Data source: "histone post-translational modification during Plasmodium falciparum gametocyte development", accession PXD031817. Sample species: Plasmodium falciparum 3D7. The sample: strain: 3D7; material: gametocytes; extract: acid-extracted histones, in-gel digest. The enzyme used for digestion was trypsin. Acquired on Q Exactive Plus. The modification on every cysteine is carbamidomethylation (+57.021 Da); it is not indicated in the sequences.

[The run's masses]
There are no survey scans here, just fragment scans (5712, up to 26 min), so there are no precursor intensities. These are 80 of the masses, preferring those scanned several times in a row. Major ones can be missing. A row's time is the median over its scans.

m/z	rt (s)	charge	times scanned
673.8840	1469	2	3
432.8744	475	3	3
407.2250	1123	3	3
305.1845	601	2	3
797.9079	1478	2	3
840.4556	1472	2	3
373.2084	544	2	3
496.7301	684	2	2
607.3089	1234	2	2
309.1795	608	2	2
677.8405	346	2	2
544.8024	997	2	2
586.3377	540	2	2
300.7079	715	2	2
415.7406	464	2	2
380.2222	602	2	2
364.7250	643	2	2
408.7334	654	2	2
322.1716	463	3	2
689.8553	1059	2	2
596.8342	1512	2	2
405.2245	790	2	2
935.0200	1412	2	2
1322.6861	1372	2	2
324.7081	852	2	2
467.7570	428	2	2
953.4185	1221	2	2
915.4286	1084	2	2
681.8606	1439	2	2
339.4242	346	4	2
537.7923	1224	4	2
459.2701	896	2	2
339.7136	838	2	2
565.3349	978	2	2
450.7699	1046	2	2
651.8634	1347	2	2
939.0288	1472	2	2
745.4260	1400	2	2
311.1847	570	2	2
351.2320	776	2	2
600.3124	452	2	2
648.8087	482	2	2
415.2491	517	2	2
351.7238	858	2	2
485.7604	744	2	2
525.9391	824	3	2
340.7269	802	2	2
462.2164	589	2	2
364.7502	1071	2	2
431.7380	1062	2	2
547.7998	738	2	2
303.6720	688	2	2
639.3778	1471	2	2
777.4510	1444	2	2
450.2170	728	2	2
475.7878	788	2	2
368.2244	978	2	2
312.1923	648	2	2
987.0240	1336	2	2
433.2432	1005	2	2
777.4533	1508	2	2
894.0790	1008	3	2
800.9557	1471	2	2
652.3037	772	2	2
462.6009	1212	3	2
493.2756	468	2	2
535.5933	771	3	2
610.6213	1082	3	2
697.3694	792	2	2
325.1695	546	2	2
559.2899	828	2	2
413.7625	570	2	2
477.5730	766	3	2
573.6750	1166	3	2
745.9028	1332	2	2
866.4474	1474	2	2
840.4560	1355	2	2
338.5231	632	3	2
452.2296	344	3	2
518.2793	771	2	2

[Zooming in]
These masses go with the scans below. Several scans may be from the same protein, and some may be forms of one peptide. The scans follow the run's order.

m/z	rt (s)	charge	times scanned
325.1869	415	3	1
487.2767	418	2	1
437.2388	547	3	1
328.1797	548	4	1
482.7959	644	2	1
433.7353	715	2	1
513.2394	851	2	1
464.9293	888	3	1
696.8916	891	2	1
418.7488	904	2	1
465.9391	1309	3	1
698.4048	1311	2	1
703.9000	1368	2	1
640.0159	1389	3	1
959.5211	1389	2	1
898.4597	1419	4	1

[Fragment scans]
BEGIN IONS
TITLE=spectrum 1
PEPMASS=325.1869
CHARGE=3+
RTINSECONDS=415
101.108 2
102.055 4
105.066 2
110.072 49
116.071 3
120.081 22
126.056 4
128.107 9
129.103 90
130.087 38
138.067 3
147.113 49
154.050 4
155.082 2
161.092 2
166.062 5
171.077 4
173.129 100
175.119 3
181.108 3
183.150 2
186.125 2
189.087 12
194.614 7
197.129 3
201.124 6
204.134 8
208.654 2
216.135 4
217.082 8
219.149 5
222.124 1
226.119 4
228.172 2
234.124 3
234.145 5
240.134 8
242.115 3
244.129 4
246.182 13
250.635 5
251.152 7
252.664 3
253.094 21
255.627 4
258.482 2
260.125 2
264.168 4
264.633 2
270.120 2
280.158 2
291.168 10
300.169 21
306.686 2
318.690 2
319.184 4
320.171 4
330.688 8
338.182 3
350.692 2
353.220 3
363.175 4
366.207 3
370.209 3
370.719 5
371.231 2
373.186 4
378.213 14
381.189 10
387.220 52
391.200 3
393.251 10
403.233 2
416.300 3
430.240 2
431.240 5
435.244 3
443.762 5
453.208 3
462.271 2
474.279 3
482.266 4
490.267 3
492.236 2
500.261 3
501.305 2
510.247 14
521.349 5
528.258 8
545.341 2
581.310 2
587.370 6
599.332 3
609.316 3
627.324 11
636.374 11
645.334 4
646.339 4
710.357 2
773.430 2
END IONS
Assigned peaks:
101.11,imm K
110.07,imm H
120.08,imm F
129.10,y(1)-H2O
130.09,y(1)-NH3
147.11,y(1)
173.13,a(2)
197.13,y(3)++
201.12,b(2)
216.14,internal DK-CO
228.17,y(2)-H2O
244.13,internal DK
246.18,y(2)
251.15,internal IH
252.66,y(4)-NH3++
253.09,internal HD
258.48,y(6)+++
318.69,y(5)++
319.18,p-H2O+++
320.17,b(3)-H2O
338.18,b(3)
378.21,y(6)-H2O++
381.19,internal HDK
387.22,y(6)++
391.20,internal DKF
393.25,y(3)
435.24,y(7)-NH3++
443.76,y(7)++
453.21,b(4)
490.27,internal DKFV
521.35,y(4)
528.26,internal HDKF
581.31,b(5)
636.37,y(5)
710.36,b(6)-H2O
773.43,y(6)
Matches:
1. SIHDKFVK (confidence 99%)

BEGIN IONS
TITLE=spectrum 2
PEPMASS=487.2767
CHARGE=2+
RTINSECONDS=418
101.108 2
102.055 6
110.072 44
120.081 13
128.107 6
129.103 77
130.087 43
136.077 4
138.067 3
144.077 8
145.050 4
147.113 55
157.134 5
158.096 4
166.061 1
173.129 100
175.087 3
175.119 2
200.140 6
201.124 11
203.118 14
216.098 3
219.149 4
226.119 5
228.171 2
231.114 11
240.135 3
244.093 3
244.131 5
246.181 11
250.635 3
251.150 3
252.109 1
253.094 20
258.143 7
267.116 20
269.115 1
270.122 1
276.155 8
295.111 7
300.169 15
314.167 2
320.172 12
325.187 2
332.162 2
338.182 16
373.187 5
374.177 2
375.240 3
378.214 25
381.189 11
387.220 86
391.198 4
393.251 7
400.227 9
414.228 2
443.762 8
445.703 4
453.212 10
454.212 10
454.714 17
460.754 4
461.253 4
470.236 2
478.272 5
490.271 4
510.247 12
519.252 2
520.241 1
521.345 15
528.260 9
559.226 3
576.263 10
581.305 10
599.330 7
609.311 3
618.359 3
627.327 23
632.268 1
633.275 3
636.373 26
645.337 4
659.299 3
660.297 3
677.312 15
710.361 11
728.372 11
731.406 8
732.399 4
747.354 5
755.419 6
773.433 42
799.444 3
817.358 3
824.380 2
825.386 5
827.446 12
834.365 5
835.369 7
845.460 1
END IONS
The same neutral mass as scan 1, at another charge and at about the same time. Shared peaks include that scan's y(1), y(2), y(3), y(4), y(5), y(6), y(6)++ and y(7)++.
Assigned peaks:
101.11,imm K
110.07,imm H
120.08,imm F
129.10,y(1)-H2O
130.09,y(1)-NH3
147.11,y(1)
173.13,a(2)
201.12,b(2)
228.17,y(2)-H2O
244.13,internal DK
246.18,y(2)
251.15,internal IH
253.09,internal HD
320.17,b(3)-H2O
338.18,b(3)
375.24,y(3)-H2O
378.21,y(6)-H2O++
381.19,internal HDK
387.22,y(6)++
391.20,internal DKF
393.25,y(3)
414.23,b(7)++
443.76,y(7)++
453.21,b(4)
478.27,p-H2O++
490.27,internal DKFV
521.35,y(4)
528.26,internal HDKF
581.31,b(5)
618.36,y(5)-H2O
636.37,y(5)
710.36,b(6)-H2O
728.37,b(6)
755.42,y(6)-H2O
773.43,y(6)
799.44,a(7)
827.45,b(7)
Matches:
1. SIHDKFVK (confidence 99%)

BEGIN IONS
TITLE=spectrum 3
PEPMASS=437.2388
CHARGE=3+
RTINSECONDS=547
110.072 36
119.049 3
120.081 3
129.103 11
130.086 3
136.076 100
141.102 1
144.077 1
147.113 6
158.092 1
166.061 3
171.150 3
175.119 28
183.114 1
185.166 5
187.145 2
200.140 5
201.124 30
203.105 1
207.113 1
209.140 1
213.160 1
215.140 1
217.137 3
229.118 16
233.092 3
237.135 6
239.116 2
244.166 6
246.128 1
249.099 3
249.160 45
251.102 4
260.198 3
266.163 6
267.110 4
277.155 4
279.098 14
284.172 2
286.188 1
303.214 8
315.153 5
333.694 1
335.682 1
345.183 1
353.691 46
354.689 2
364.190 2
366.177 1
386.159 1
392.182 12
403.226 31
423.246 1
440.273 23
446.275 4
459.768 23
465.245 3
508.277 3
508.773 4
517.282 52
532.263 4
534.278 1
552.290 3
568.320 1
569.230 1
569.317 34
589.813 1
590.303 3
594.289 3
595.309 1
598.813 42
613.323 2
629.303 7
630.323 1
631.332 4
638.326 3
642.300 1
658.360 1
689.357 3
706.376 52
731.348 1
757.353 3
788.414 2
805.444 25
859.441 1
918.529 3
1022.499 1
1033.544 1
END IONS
Assigned peaks:
110.07,imm H
136.08,imm Y
158.09,y(1)-NH3
175.12,y(1)
185.17,internal IV-CO
201.12,internal DI-CO
209.14,internal VH-CO
213.16,internal IV
229.12,internal DI
237.14,internal VH
239.12,internal HE-CO
249.10,internal HE-H2O
249.16,a(2)
251.10,internal YD-CO
266.16,internal HK
267.11,internal HE
277.16,b(2)
279.10,internal YD
286.19,y(2)-NH3
303.21,y(2)
353.69,y(5)++
364.19,a(3)
366.18,internal VHE
392.18,b(3)
403.23,y(6)++
423.25,y(3)-NH3
440.27,y(3)
459.77,y(7)++
465.25,internal DIVH
508.28,y(8)-H2O++
508.77,y(8)-NH3++
517.28,y(8)++
532.26,internal HEHK
552.29,y(4)-NH3
569.32,y(4)
589.81,y(9)-H2O++
590.30,y(9)-NH3++
598.81,y(9)++
706.38,y(5)
788.41,y(6)-NH3
805.44,y(6)
918.53,y(7)
Matches:
1. LYDIVHEHKR (confidence 99%)

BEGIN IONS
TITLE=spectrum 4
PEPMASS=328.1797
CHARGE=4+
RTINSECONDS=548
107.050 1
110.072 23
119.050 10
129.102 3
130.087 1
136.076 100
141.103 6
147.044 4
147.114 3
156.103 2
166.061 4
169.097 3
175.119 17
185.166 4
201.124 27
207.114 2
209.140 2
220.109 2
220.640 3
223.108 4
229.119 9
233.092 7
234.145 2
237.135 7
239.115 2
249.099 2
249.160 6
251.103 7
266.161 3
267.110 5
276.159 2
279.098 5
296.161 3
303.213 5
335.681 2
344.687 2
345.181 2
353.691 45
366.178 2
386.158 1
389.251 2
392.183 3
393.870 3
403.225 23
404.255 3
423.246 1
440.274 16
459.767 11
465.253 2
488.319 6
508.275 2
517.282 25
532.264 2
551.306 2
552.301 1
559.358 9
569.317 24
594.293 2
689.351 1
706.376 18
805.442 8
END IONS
Same neutral mass as scan 3, at another charge and at about the same time. Recurring here: scan 3's y(3), y(4), y(5), y(5)++, y(6), y(6)++, y(7)++ and y(8)++.
Assigned peaks:
110.07,imm H
136.08,imm Y
175.12,y(1)
201.12,internal DI-CO
209.14,internal VH-CO
220.64,y(3)++
229.12,internal DI
237.14,internal VH
239.12,internal HE-CO
249.10,internal HE-H2O
249.16,a(2)
251.10,internal YD-CO
266.16,internal HK
267.11,internal HE
276.16,y(4)-H2O++
279.10,internal YD
303.21,y(2)
344.69,y(5)-H2O++
345.18,y(5)-NH3++
353.69,y(5)++
366.18,internal VHE
392.18,b(3)
403.23,y(6)++
423.25,y(3)-NH3
440.27,y(3)
459.77,y(7)++
508.28,y(8)-H2O++
517.28,y(8)++
532.26,internal HEHK
551.31,y(4)-H2O
569.32,y(4)
689.35,y(5)-NH3
706.38,y(5)
805.44,y(6)
Matches:
1. LYDIVHEHKR (confidence 90%)

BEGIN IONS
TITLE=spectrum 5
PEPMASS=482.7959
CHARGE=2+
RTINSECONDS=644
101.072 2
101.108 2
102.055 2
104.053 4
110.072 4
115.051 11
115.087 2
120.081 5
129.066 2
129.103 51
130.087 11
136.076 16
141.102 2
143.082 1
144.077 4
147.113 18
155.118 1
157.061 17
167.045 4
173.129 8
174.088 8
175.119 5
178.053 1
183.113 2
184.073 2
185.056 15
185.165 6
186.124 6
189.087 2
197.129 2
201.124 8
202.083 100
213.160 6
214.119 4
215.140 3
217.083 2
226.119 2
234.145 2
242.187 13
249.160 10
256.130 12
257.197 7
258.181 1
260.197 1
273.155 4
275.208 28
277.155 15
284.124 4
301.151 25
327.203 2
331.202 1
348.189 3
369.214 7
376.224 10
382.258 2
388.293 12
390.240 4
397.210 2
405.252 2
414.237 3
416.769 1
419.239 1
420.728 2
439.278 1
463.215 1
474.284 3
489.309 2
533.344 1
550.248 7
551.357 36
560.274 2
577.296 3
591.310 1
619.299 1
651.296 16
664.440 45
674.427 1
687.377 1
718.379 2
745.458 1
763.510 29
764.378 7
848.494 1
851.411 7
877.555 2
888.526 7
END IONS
Assigned peaks:
101.11,imm K
129.10,y(1)-H2O
130.09,y(1)-NH3
136.08,imm Y
147.11,y(1)
174.09,a(2)
184.07,b(2)-H2O
185.06,b(2)-NH3
185.17,internal VL-CO
186.12,internal NV-CO
202.08,b(2)
213.16,internal VL
214.12,internal NV
242.19,internal IK
249.16,internal LY-CO
257.20,y(2)-H2O
258.18,y(2)-NH3
273.16,a(3)
275.21,y(2)
277.16,internal LY
284.12,b(3)-NH3
301.15,b(3)
327.20,internal NVL
376.22,internal VLY
382.26,y(6)++
388.29,y(3)
390.24,internal LYI
397.21,b(4)-NH3
405.25,internal YIK
414.24,b(4)
439.28,y(7)++
474.28,p-NH3++
489.31,internal VLYI
533.34,y(4)-H2O
551.36,y(4)
560.27,b(5)-NH3
577.30,b(5)
664.44,y(5)
763.51,y(6)
877.56,y(7)
Matches:
1. SNVLYIKK (confidence 99%)

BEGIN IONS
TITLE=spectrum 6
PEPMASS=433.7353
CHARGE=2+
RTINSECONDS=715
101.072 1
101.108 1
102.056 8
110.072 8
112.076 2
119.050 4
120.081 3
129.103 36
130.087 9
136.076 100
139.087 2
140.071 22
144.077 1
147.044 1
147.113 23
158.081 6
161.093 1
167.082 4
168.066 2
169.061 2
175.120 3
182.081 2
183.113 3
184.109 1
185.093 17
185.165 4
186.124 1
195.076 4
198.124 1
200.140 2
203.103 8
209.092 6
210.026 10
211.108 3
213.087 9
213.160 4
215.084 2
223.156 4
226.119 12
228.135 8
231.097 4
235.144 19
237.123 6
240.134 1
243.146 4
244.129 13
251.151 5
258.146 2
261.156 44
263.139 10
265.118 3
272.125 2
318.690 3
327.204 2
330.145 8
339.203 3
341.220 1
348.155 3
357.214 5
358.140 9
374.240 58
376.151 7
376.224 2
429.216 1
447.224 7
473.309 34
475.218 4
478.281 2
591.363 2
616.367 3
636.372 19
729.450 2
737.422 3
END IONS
Assigned peaks:
101.11,imm K
102.06,a(1)
129.10,y(1)-H2O
130.09,y(1)-NH3
136.08,imm Y
147.11,y(1)
185.17,internal VL-CO
200.14,internal LN-CO
203.10,a(2)
213.09,b(2)-H2O
213.16,internal VL
228.14,internal LN
231.10,b(2)
235.14,internal YV-CO
237.12,internal TY-CO
243.15,y(2)-H2O
244.13,y(2)-NH3
261.16,y(2)
263.14,internal YV
265.12,internal TY
318.69,y(5)++
327.20,internal VLN
357.21,y(3)-NH3
374.24,y(3)
376.15,b(3)-H2O
376.22,internal YVL
473.31,y(4)
475.22,b(4)-H2O
636.37,y(5)
737.42,y(6)
Matches:
1. ETYVLNK (confidence 95%)
Probably mixed in: HLINLEK [z=2] - b(2) 251.15, b(4) 478.28, b(5) 591.36, y(5) 616.37, y(6) 729.45

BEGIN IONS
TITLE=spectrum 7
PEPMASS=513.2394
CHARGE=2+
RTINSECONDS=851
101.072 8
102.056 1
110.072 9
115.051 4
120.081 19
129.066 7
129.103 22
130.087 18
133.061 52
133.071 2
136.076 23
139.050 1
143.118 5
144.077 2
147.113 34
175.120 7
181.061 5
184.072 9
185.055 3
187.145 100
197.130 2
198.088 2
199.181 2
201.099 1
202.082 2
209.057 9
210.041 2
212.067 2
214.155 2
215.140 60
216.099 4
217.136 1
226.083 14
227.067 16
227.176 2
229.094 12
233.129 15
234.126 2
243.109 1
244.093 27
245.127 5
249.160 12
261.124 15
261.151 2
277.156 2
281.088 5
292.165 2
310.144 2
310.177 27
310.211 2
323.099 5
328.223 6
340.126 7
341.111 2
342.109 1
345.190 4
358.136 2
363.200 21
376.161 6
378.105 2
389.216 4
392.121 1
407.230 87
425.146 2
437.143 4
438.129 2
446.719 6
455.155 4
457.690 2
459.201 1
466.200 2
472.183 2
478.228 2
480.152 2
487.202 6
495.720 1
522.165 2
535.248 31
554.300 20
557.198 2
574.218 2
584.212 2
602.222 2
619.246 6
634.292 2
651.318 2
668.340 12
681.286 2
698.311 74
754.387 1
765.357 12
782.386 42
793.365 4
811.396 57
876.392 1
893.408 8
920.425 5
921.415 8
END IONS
Assigned peaks:
101.07,imm Q
120.08,imm F
129.10,y(1)-H2O
130.09,y(1)-NH3
136.08,imm Y
147.11,y(1)
216.10,a(2)
226.08,b(2)-H2O
227.07,b(2)-NH3
244.09,b(2)
292.17,y(2)-H2O
310.18,y(2)
340.13,b(3)-H2O
341.11,b(3)-NH3
358.14,b(3)
376.16,internal NNF
407.23,y(3)
455.16,b(4)-NH3
472.18,b(4)
554.30,y(4)
602.22,b(5)-NH3
619.25,b(5)
651.32,y(5)-NH3
668.34,y(5)
765.36,y(6)-NH3
782.39,y(6)
893.41,y(7)-NH3
Matches:
1. DQNNFPYK (confidence 99%)

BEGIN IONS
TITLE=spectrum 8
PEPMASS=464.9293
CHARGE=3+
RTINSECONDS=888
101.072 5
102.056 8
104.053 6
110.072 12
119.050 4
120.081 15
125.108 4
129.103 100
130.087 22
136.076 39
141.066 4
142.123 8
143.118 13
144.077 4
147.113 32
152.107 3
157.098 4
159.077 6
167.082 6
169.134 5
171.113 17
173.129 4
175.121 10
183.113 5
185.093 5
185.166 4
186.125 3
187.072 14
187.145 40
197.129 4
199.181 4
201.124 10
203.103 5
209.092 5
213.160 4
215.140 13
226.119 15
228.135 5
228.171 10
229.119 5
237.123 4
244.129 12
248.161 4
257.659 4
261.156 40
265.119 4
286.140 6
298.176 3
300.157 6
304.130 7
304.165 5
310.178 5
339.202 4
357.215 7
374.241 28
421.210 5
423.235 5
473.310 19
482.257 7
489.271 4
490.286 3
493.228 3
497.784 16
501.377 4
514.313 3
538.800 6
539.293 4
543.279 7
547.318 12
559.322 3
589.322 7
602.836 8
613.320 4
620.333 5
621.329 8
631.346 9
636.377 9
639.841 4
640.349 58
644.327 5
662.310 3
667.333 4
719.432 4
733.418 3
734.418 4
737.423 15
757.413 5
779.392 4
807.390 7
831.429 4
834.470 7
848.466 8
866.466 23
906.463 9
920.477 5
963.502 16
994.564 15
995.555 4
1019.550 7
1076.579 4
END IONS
Compared with scan 6, the neutral mass is about 526.31 Da heavier. The peaks in common include that scan's y(1), y(2), y(3), y(4), y(5) and y(6). Shifted by that mass: that scan's b(2) to 757.41 (b(7) here).
Assigned peaks:
102.06,imm E
129.10,y(1)-H2O
130.09,y(1)-NH3
136.08,imm Y
143.12,a(2)
147.11,y(1)
159.08,internal GE-CO
171.11,b(2)
185.17,internal VL-CO
187.07,internal GE
201.12,internal EV-CO
213.16,internal VL
228.14,internal LN
228.17,internal VK
229.12,internal EV
237.12,internal TY-CO
244.13,y(2)-NH3
261.16,y(2)
265.12,internal TY
286.14,internal GEV
300.16,b(3)
310.18,y(5)-NH3++
357.22,y(3)-NH3
374.24,y(3)
473.31,y(4)
489.27,y(8)-NH3++
493.23,internal ETYV
497.78,y(8)++
538.80,y(9)-NH3++
547.32,y(9)++
602.84,y(10)-H2O++
631.35,y(11)-H2O++
636.38,y(5)
640.35,y(11)++
737.42,y(6)
757.41,b(7)
866.47,y(7)
920.48,b(8)
994.56,y(8)
1019.55,b(9)
Matches:
1. LGEVKETYVLNK (confidence 99%)

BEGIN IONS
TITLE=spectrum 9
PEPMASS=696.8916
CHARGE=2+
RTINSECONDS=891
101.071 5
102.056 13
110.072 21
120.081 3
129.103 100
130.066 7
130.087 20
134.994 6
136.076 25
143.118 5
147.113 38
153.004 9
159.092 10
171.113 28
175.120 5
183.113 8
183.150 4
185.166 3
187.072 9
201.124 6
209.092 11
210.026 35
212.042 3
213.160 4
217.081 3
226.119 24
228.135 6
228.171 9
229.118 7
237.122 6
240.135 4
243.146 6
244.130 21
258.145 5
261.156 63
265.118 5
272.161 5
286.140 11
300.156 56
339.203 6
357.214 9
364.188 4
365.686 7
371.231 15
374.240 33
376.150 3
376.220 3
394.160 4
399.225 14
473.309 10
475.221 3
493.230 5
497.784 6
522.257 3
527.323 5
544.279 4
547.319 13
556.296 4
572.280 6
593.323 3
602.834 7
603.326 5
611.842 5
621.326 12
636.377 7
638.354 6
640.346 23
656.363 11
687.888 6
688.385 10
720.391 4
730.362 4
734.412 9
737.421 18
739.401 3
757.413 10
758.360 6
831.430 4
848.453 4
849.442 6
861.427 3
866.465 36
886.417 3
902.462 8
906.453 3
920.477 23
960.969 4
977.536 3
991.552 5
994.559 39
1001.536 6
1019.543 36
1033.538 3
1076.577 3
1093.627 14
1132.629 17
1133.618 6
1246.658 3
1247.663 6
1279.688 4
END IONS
The same neutral mass as scan 8, in a different charge state and at about the same time. Recurring here: that scan's y(4), y(5), y(6), y(7), y(8), y(8)++, y(9)++ and y(11)++.
Assigned peaks:
102.06,imm E
129.10,y(1)-H2O
130.09,y(1)-NH3
136.08,imm Y
143.12,a(2)
147.11,y(1)
171.11,b(2)
185.17,internal VL-CO
187.07,internal GE
201.12,internal EV-CO
213.16,internal VL
228.14,internal LN
228.17,internal VK
229.12,internal EV
237.12,internal TY-CO
240.14,internal KE-H2O
243.15,y(2)-H2O
244.13,y(2)-NH3
258.15,internal KE
261.16,y(2)
265.12,internal TY
272.16,a(3)
286.14,internal GEV
300.16,b(3)
357.21,y(3)-NH3
364.19,internal TYV
371.23,a(4)
374.24,y(3)
376.15,internal ETY-H2O
394.16,internal ETY
399.23,b(4)
473.31,y(4)
493.23,internal ETYV
497.78,y(8)++
522.26,internal KETY
527.32,b(5)
547.32,y(9)++
602.83,y(10)-H2O++
603.33,y(10)-NH3++
611.84,y(10)++
636.38,y(5)
638.35,b(6)-H2O
640.35,y(11)++
656.36,b(6)
687.89,p-H2O++
688.39,p-NH3++
720.39,y(6)-NH3
737.42,y(6)
739.40,b(7)-H2O
757.41,b(7)
848.45,y(7)-H2O
849.44,y(7)-NH3
866.47,y(7)
902.46,b(8)-H2O
920.48,b(8)
977.54,y(8)-NH3
991.55,a(9)
994.56,y(8)
1001.54,b(9)-H2O
1019.54,b(9)
1093.63,y(9)
1132.63,b(10)
1279.69,y(11)
Matches:
1. LGEVKETYVLNK (confidence 99%)

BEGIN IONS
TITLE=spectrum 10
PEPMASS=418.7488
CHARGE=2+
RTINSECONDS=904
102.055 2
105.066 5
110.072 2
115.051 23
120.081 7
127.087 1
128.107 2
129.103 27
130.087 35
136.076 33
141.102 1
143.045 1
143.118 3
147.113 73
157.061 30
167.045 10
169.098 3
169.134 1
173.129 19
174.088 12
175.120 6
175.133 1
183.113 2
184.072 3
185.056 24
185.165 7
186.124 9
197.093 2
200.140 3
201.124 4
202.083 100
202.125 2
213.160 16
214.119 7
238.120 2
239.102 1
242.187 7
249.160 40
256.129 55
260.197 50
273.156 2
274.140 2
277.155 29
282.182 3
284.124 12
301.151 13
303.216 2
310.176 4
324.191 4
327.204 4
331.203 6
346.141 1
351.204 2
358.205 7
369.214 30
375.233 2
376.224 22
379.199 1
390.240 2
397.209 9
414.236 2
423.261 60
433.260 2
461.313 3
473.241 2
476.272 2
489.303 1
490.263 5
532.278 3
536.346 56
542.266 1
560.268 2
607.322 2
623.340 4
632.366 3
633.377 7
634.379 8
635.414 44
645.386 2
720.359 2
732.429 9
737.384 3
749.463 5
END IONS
Against scan 5, the neutral mass is about 128.09 Da lighter. Recurring here: that scan's b(2), b(3), b(4) and y(1). Moved by the same mass: scan 5's y(3) to 260.20 (y(2) here), y(4) to 423.26 (y(3) here), y(5) to 536.35 (y(4) here), y(6) to 635.41 (y(5) here), y(7) to 749.46 (y(6) here).
Assigned peaks:
129.10,y(1)-H2O
130.09,y(1)-NH3
136.08,imm Y
147.11,y(1)
174.09,a(2)
184.07,b(2)-H2O
185.06,b(2)-NH3
185.17,internal VL-CO
186.12,internal NV-CO
202.08,b(2)
213.16,internal VL
214.12,internal NV
242.19,y(2)-H2O
249.16,internal LY-CO
260.20,y(2)
273.16,a(3)
277.16,internal LY
284.12,b(3)-NH3
301.15,b(3)
327.20,internal NVL
375.23,y(6)++
376.22,internal VLY
390.24,internal LYI
397.21,b(4)-NH3
414.24,b(4)
423.26,y(3)
536.35,y(4)
560.27,b(5)-NH3
635.41,y(5)
732.43,y(6)-NH3
749.46,y(6)
Matches:
1. SNVLYIK (confidence 99%)

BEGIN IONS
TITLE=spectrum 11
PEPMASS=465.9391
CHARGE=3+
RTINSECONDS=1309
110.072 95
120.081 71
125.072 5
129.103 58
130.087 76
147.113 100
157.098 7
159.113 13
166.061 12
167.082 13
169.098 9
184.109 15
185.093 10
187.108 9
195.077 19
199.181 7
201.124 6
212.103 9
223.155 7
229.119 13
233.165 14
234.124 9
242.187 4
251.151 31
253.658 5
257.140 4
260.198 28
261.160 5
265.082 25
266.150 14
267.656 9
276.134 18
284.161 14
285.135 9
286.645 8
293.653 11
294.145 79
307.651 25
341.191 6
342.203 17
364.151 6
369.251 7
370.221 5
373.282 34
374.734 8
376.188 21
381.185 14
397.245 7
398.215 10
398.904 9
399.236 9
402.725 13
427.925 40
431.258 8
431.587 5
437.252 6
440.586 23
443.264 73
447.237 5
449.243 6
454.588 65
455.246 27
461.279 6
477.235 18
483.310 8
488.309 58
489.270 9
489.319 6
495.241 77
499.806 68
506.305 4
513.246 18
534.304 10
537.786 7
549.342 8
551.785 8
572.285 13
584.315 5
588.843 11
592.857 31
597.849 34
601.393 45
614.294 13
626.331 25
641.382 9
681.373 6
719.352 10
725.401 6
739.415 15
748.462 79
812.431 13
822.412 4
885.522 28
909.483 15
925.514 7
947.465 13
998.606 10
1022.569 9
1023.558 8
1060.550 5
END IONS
Assigned peaks:
110.07,imm H
120.08,imm F
129.10,y(1)-H2O
130.09,y(1)-NH3
147.11,y(1)
157.10,internal PS-CO
159.11,internal SV-CO
167.08,internal PS-H2O
169.10,internal SV-H2O
184.11,a(2)
185.09,internal PS
187.11,internal SV
195.08,b(2)-NH3
201.12,internal ID-CO
212.10,b(2)
223.16,internal IH-CO
229.12,internal ID
233.17,internal FI-CO
242.19,y(2)-H2O
251.15,internal IH
257.14,internal HF-CO
260.20,y(2)
261.16,internal FI
266.15,internal PSV-H2O
284.16,internal PSV
285.14,internal HF
342.20,internal IDL
373.28,y(3)
374.73,y(6)++
376.19,internal FID
397.25,internal PSVI
398.22,b(7)++
427.93,y(11)+++
437.25,internal SVIH
443.26,y(7)++
488.31,y(4)
489.27,internal FIDL
499.81,y(8)++
513.25,internal HFID
534.30,internal PSVIH
549.34,y(9)++
592.86,y(10)++
601.39,y(5)
641.38,y(11)++
681.37,internal PSVIHF
748.46,y(6)
885.52,y(7)
998.61,y(8)
Matches:
1. NPSVIHFIDLIK (confidence 99%)

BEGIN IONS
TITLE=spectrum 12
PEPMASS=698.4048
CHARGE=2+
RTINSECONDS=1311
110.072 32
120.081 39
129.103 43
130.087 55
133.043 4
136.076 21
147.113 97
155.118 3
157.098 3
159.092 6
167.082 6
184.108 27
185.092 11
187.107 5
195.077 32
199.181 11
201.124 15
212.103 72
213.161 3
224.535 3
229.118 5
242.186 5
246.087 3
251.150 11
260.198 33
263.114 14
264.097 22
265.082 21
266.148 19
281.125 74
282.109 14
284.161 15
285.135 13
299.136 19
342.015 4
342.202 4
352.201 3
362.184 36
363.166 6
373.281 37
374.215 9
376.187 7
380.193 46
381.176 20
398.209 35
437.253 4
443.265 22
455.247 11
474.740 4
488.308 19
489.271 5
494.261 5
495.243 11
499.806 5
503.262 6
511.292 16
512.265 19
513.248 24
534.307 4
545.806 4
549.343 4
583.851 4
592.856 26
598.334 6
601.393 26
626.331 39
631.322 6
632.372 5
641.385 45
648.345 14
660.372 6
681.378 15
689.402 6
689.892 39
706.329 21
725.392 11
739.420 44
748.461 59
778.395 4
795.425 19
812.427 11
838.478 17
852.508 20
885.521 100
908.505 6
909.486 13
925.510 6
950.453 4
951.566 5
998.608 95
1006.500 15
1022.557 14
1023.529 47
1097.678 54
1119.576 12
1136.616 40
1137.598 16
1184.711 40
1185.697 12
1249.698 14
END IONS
The same neutral mass as scan 11, in a different charge state and at about the same time. The peaks in common include scan 11's y(6), y(7), y(7)++, y(8), y(8)++, y(9)++, y(10)++ and y(11)++.
Assigned peaks:
110.07,imm H
120.08,imm F
129.10,y(1)-H2O
130.09,y(1)-NH3
147.11,y(1)
157.10,internal PS-CO
167.08,internal PS-H2O
184.11,a(2)
185.09,internal PS
187.11,internal SV
195.08,b(2)-NH3
201.12,internal ID-CO
212.10,b(2)
213.16,internal VI
229.12,internal ID
242.19,y(2)-H2O
251.15,internal IH
260.20,y(2)
266.15,internal PSV-H2O
281.13,b(3)-H2O
282.11,b(3)-NH3
284.16,internal PSV
285.14,internal HF
299.14,b(3)
342.20,internal IDL
373.28,y(3)
376.19,internal FID
380.19,b(4)-H2O
381.18,b(4)-NH3
398.21,b(4)
437.25,internal SVIH
443.27,y(7)++
488.31,y(4)
489.27,internal FIDL
494.26,b(5)-NH3
499.81,y(8)++
503.26,b(9)-H2O++
511.29,b(5)
512.27,b(9)++
513.25,internal HFID
534.31,internal PSVIH
549.34,y(9)++
583.85,y(10)-H2O++
592.86,y(10)++
601.39,y(5)
631.32,b(6)-NH3
632.37,y(11)-H2O++
641.39,y(11)++
648.35,b(6)
681.38,internal PSVIHF
689.40,p-H2O++
689.89,p-NH3++
748.46,y(6)
778.40,b(7)-NH3
795.43,b(7)
885.52,y(7)
908.51,b(8)
998.61,y(8)
1006.50,b(9)-NH3
1023.53,b(9)
1097.68,y(9)
1119.58,b(10)-NH3
1136.62,b(10)
1184.71,y(10)
1249.70,b(11)
Matches:
1. NPSVIHFIDLIK (confidence 99%)

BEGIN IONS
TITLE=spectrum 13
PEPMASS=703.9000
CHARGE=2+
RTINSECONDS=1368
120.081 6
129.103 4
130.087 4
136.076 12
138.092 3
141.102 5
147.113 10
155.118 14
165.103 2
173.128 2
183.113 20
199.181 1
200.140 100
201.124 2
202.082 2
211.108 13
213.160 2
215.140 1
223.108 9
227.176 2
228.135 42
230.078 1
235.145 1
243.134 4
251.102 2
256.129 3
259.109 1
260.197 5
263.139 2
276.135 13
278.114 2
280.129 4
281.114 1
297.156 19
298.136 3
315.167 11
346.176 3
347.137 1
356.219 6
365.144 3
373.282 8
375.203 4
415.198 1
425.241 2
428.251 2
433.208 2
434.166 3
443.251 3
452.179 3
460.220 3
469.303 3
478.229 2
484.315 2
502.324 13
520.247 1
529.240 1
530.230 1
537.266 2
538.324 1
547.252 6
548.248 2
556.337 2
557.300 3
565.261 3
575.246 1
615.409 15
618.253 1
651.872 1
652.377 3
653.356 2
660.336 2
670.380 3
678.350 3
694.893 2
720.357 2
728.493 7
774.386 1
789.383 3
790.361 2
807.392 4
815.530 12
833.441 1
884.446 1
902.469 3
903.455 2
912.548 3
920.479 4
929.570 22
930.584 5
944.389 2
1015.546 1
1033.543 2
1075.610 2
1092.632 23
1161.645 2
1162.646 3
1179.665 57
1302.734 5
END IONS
Assigned peaks:
129.10,y(1)-H2O
130.09,y(1)-NH3
136.08,imm Y
147.11,y(1)
173.13,internal LS-CO
183.11,internal LS-H2O
199.18,internal II-CO
200.14,a(2)
201.12,internal LS
202.08,internal NS
211.11,b(2)-NH3
215.14,internal IE-CO
223.11,internal SY-CO
227.18,internal II
228.14,b(2)
243.13,internal IE
251.10,internal SY
260.20,y(2)
278.11,internal YN
297.16,b(3)-H2O
315.17,b(3)
347.14,internal SYN-H2O
356.22,internal IIE
365.14,internal SYN
373.28,y(3)
428.25,internal NSII
443.25,internal SIIE
452.18,internal SYNS
460.22,b(4)-H2O
469.30,internal IIEL
478.23,b(4)
484.32,y(4)-H2O
502.32,y(4)
575.25,b(5)-NH3
615.41,y(5)
694.89,p-H2O++
728.49,y(6)
774.39,b(7)-H2O
815.53,y(7)
912.55,y(8)-NH3
929.57,y(8)
1075.61,y(9)-NH3
1092.63,y(9)
1161.65,y(10)-H2O
1162.65,y(10)-NH3
1179.67,y(10)
Matches:
1. NLSYNSIIELIK (confidence 99%)

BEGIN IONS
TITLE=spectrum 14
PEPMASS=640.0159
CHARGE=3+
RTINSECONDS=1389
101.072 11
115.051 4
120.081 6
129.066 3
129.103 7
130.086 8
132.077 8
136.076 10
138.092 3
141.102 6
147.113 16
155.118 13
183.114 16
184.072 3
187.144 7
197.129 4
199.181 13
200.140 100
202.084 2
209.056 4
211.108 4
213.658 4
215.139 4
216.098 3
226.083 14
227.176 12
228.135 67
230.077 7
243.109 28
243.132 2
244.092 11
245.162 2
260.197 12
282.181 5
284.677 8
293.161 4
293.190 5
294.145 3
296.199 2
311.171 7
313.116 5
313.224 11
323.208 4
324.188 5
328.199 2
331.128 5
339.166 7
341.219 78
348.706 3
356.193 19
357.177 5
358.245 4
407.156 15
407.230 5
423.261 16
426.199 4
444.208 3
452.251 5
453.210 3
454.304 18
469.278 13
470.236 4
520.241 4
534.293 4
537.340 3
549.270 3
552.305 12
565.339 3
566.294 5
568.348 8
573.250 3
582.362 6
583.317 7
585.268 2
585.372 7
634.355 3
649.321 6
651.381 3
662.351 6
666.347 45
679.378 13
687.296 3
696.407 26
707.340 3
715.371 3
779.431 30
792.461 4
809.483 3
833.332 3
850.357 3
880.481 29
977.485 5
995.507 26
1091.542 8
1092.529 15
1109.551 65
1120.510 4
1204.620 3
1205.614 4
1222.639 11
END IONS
Assigned peaks:
101.07,imm Q
129.10,y(1)-H2O
130.09,y(1)-NH3
136.08,imm Y
147.11,y(1)
187.14,internal TI-CO
197.13,internal TI-H2O
199.18,internal LL-CO
200.14,a(2)
202.08,internal ND-CO
211.11,b(2)-NH3
215.14,internal TI
216.10,internal NE-CO
226.08,internal NE-H2O
227.18,internal LL
228.14,b(2)
230.08,internal ND
243.11,internal NQ
244.09,internal NE
260.20,y(2)
313.12,internal NDT-H2O
313.22,a(3)
323.21,b(3)-H2O
331.13,internal NDT
339.17,internal INE-H2O
341.22,b(3)
356.19,internal INQ
357.18,internal INE
407.16,internal NEY
423.26,y(3)
444.21,internal INDT
454.30,b(4)
469.28,internal LINQ
470.24,internal NQIN
520.24,internal INEY
534.29,y(4)-H2O
552.31,y(4)
568.35,b(5)
649.32,y(5)-NH3
666.35,y(5)
679.38,b(6)-NH3
696.41,b(6)
779.43,y(6)
792.46,b(7)-NH3
809.48,b(7)
880.48,y(7)
995.51,y(8)
1091.54,y(9)-H2O
1092.53,y(9)-NH3
1109.55,y(9)
1204.62,y(10)-H2O
1205.61,y(10)-NH3
1222.64,y(10)
Matches:
1. NLLINQINDTINEYLK (confidence 99%)

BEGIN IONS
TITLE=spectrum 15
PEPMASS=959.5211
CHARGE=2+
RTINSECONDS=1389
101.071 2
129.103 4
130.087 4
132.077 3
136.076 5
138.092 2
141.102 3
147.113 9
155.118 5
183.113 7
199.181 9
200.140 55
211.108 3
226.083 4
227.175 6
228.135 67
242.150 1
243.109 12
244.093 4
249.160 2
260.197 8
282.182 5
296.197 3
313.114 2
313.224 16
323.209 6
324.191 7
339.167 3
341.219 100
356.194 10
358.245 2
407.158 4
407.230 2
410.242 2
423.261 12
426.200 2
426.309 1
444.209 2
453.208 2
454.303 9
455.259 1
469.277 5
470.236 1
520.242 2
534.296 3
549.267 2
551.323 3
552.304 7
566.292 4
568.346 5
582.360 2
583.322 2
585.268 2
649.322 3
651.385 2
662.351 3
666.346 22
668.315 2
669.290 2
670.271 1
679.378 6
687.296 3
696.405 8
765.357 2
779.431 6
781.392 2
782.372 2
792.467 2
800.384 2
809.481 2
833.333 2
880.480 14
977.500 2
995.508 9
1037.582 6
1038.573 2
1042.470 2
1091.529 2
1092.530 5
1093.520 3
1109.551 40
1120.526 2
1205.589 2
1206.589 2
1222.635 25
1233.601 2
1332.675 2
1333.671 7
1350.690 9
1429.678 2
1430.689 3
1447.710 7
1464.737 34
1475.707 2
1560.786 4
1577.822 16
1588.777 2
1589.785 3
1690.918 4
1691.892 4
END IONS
The same neutral mass as scan 14, in a different charge state and at about the same time. The peaks in common include scan 14's y(3), y(4), y(5), y(6), y(7), y(8), y(9) and y(10).
Assigned peaks:
101.07,imm Q
129.10,y(1)-H2O
130.09,y(1)-NH3
136.08,imm Y
147.11,y(1)
199.18,internal LL-CO
200.14,a(2)
211.11,b(2)-NH3
226.08,internal NE-H2O
227.18,internal LL
228.14,b(2)
242.15,internal QI
243.11,internal NQ
244.09,internal NE
260.20,y(2)
313.22,a(3)
323.21,b(3)-H2O
324.19,b(3)-NH3
341.22,b(3)
356.19,internal INQ
407.16,internal NEY
423.26,y(3)
426.31,a(4)
444.21,internal INDT
454.30,b(4)
469.28,internal LINQ
470.24,internal NQIN
520.24,internal INEY
534.30,y(4)-H2O
551.32,b(5)-NH3
552.30,y(4)
568.35,b(5)
649.32,y(5)-NH3
666.35,y(5)
679.38,b(6)-NH3
696.41,b(6)
779.43,y(6)
792.47,b(7)-NH3
880.48,y(7)
977.50,y(8)-H2O
995.51,y(8)
1092.53,y(9)-NH3
1109.55,y(9)
1222.64,y(10)
1332.68,y(11)-H2O
1333.67,y(11)-NH3
1350.69,y(11)
1447.71,y(12)-NH3
1464.74,y(12)
1560.79,y(13)-NH3
1577.82,y(13)
1690.92,y(14)
Matches:
1. NLLINQINDTINEYLK (confidence 99%)

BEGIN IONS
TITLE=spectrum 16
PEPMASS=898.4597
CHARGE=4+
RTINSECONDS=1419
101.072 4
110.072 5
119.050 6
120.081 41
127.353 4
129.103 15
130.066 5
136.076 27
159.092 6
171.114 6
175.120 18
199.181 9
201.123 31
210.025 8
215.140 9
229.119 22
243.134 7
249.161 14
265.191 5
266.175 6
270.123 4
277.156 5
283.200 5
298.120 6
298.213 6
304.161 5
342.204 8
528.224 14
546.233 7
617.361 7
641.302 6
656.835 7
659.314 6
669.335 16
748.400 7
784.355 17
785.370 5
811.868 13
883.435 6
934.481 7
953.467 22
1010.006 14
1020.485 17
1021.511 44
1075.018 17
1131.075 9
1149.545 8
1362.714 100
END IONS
Assigned peaks:
110.07,imm H
120.08,imm F
136.08,imm Y
159.09,imm W
175.12,y(1)
298.12,b(2)-H2O
304.16,y(2)
342.20,internal IEV
546.23,b(4)-H2O
659.31,b(5)-H2O
669.34,y(5)
784.36,y(6)
811.87,y(13)++
883.44,y(7)
953.47,b(7)
1010.01,y(17)++
1020.49,y(8)
1131.08,y(19)++
1149.55,y(9)
Matches:
1. EWFTLYLYTLLELLGIEVNMEHVDVHEER (confidence 90%)

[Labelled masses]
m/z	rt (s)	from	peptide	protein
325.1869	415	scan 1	SIHDKFVK	Osmiophilic body protein G377 (Q8I4T3)
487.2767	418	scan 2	SIHDKFVK	Osmiophilic body protein G377 (Q8I4T3)
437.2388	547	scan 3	LYDIVHEHKR	Osmiophilic body protein G377 (Q8I4T3)
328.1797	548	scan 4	LYDIVHEHKR	Osmiophilic body protein G377 (Q8I4T3)
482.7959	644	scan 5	SNVLYIKK	Osmiophilic body protein G377 (Q8I4T3)
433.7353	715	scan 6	ETYVLNK	Osmiophilic body protein G377 (Q8I4T3)
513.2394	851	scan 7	DQNNFPYK	Osmiophilic body protein G377 (Q8I4T3)
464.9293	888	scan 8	LGEVKETYVLNK	Osmiophilic body protein G377 (Q8I4T3)
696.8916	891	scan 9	LGEVKETYVLNK	Osmiophilic body protein G377 (Q8I4T3)
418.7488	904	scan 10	SNVLYIK	Osmiophilic body protein G377 (Q8I4T3)
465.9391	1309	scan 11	NPSVIHFIDLIK	Osmiophilic body protein G377 (Q8I4T3)
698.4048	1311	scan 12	NPSVIHFIDLIK	Osmiophilic body protein G377 (Q8I4T3)
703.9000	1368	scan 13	NLSYNSIIELIK	Osmiophilic body protein G377 (Q8I4T3)
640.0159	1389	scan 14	NLLINQINDTINEYLK	Osmiophilic body protein G377 (Q8I4T3)
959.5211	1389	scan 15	NLLINQINDTINEYLK	Osmiophilic body protein G377 (Q8I4T3)
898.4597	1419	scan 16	EWFTLYLYTLLELLGIEVNMEHVDVHEER	Osmiophilic body protein G377 (Q8I4T3)

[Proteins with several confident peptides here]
- Scans 1, 2, 3, 4, 5, 6, 7, 8, 9, 10, 11, 12, 13, 14, 15 and 16: 11 peptides of Osmiophilic body protein G377 (PF3D7_1250100, Q8I4T3). These scans cover residues 1994-2021, 2036-2045, 2089-2104, 2107-2118, 2123-2134 and 2143-2179 of its 3119 residues.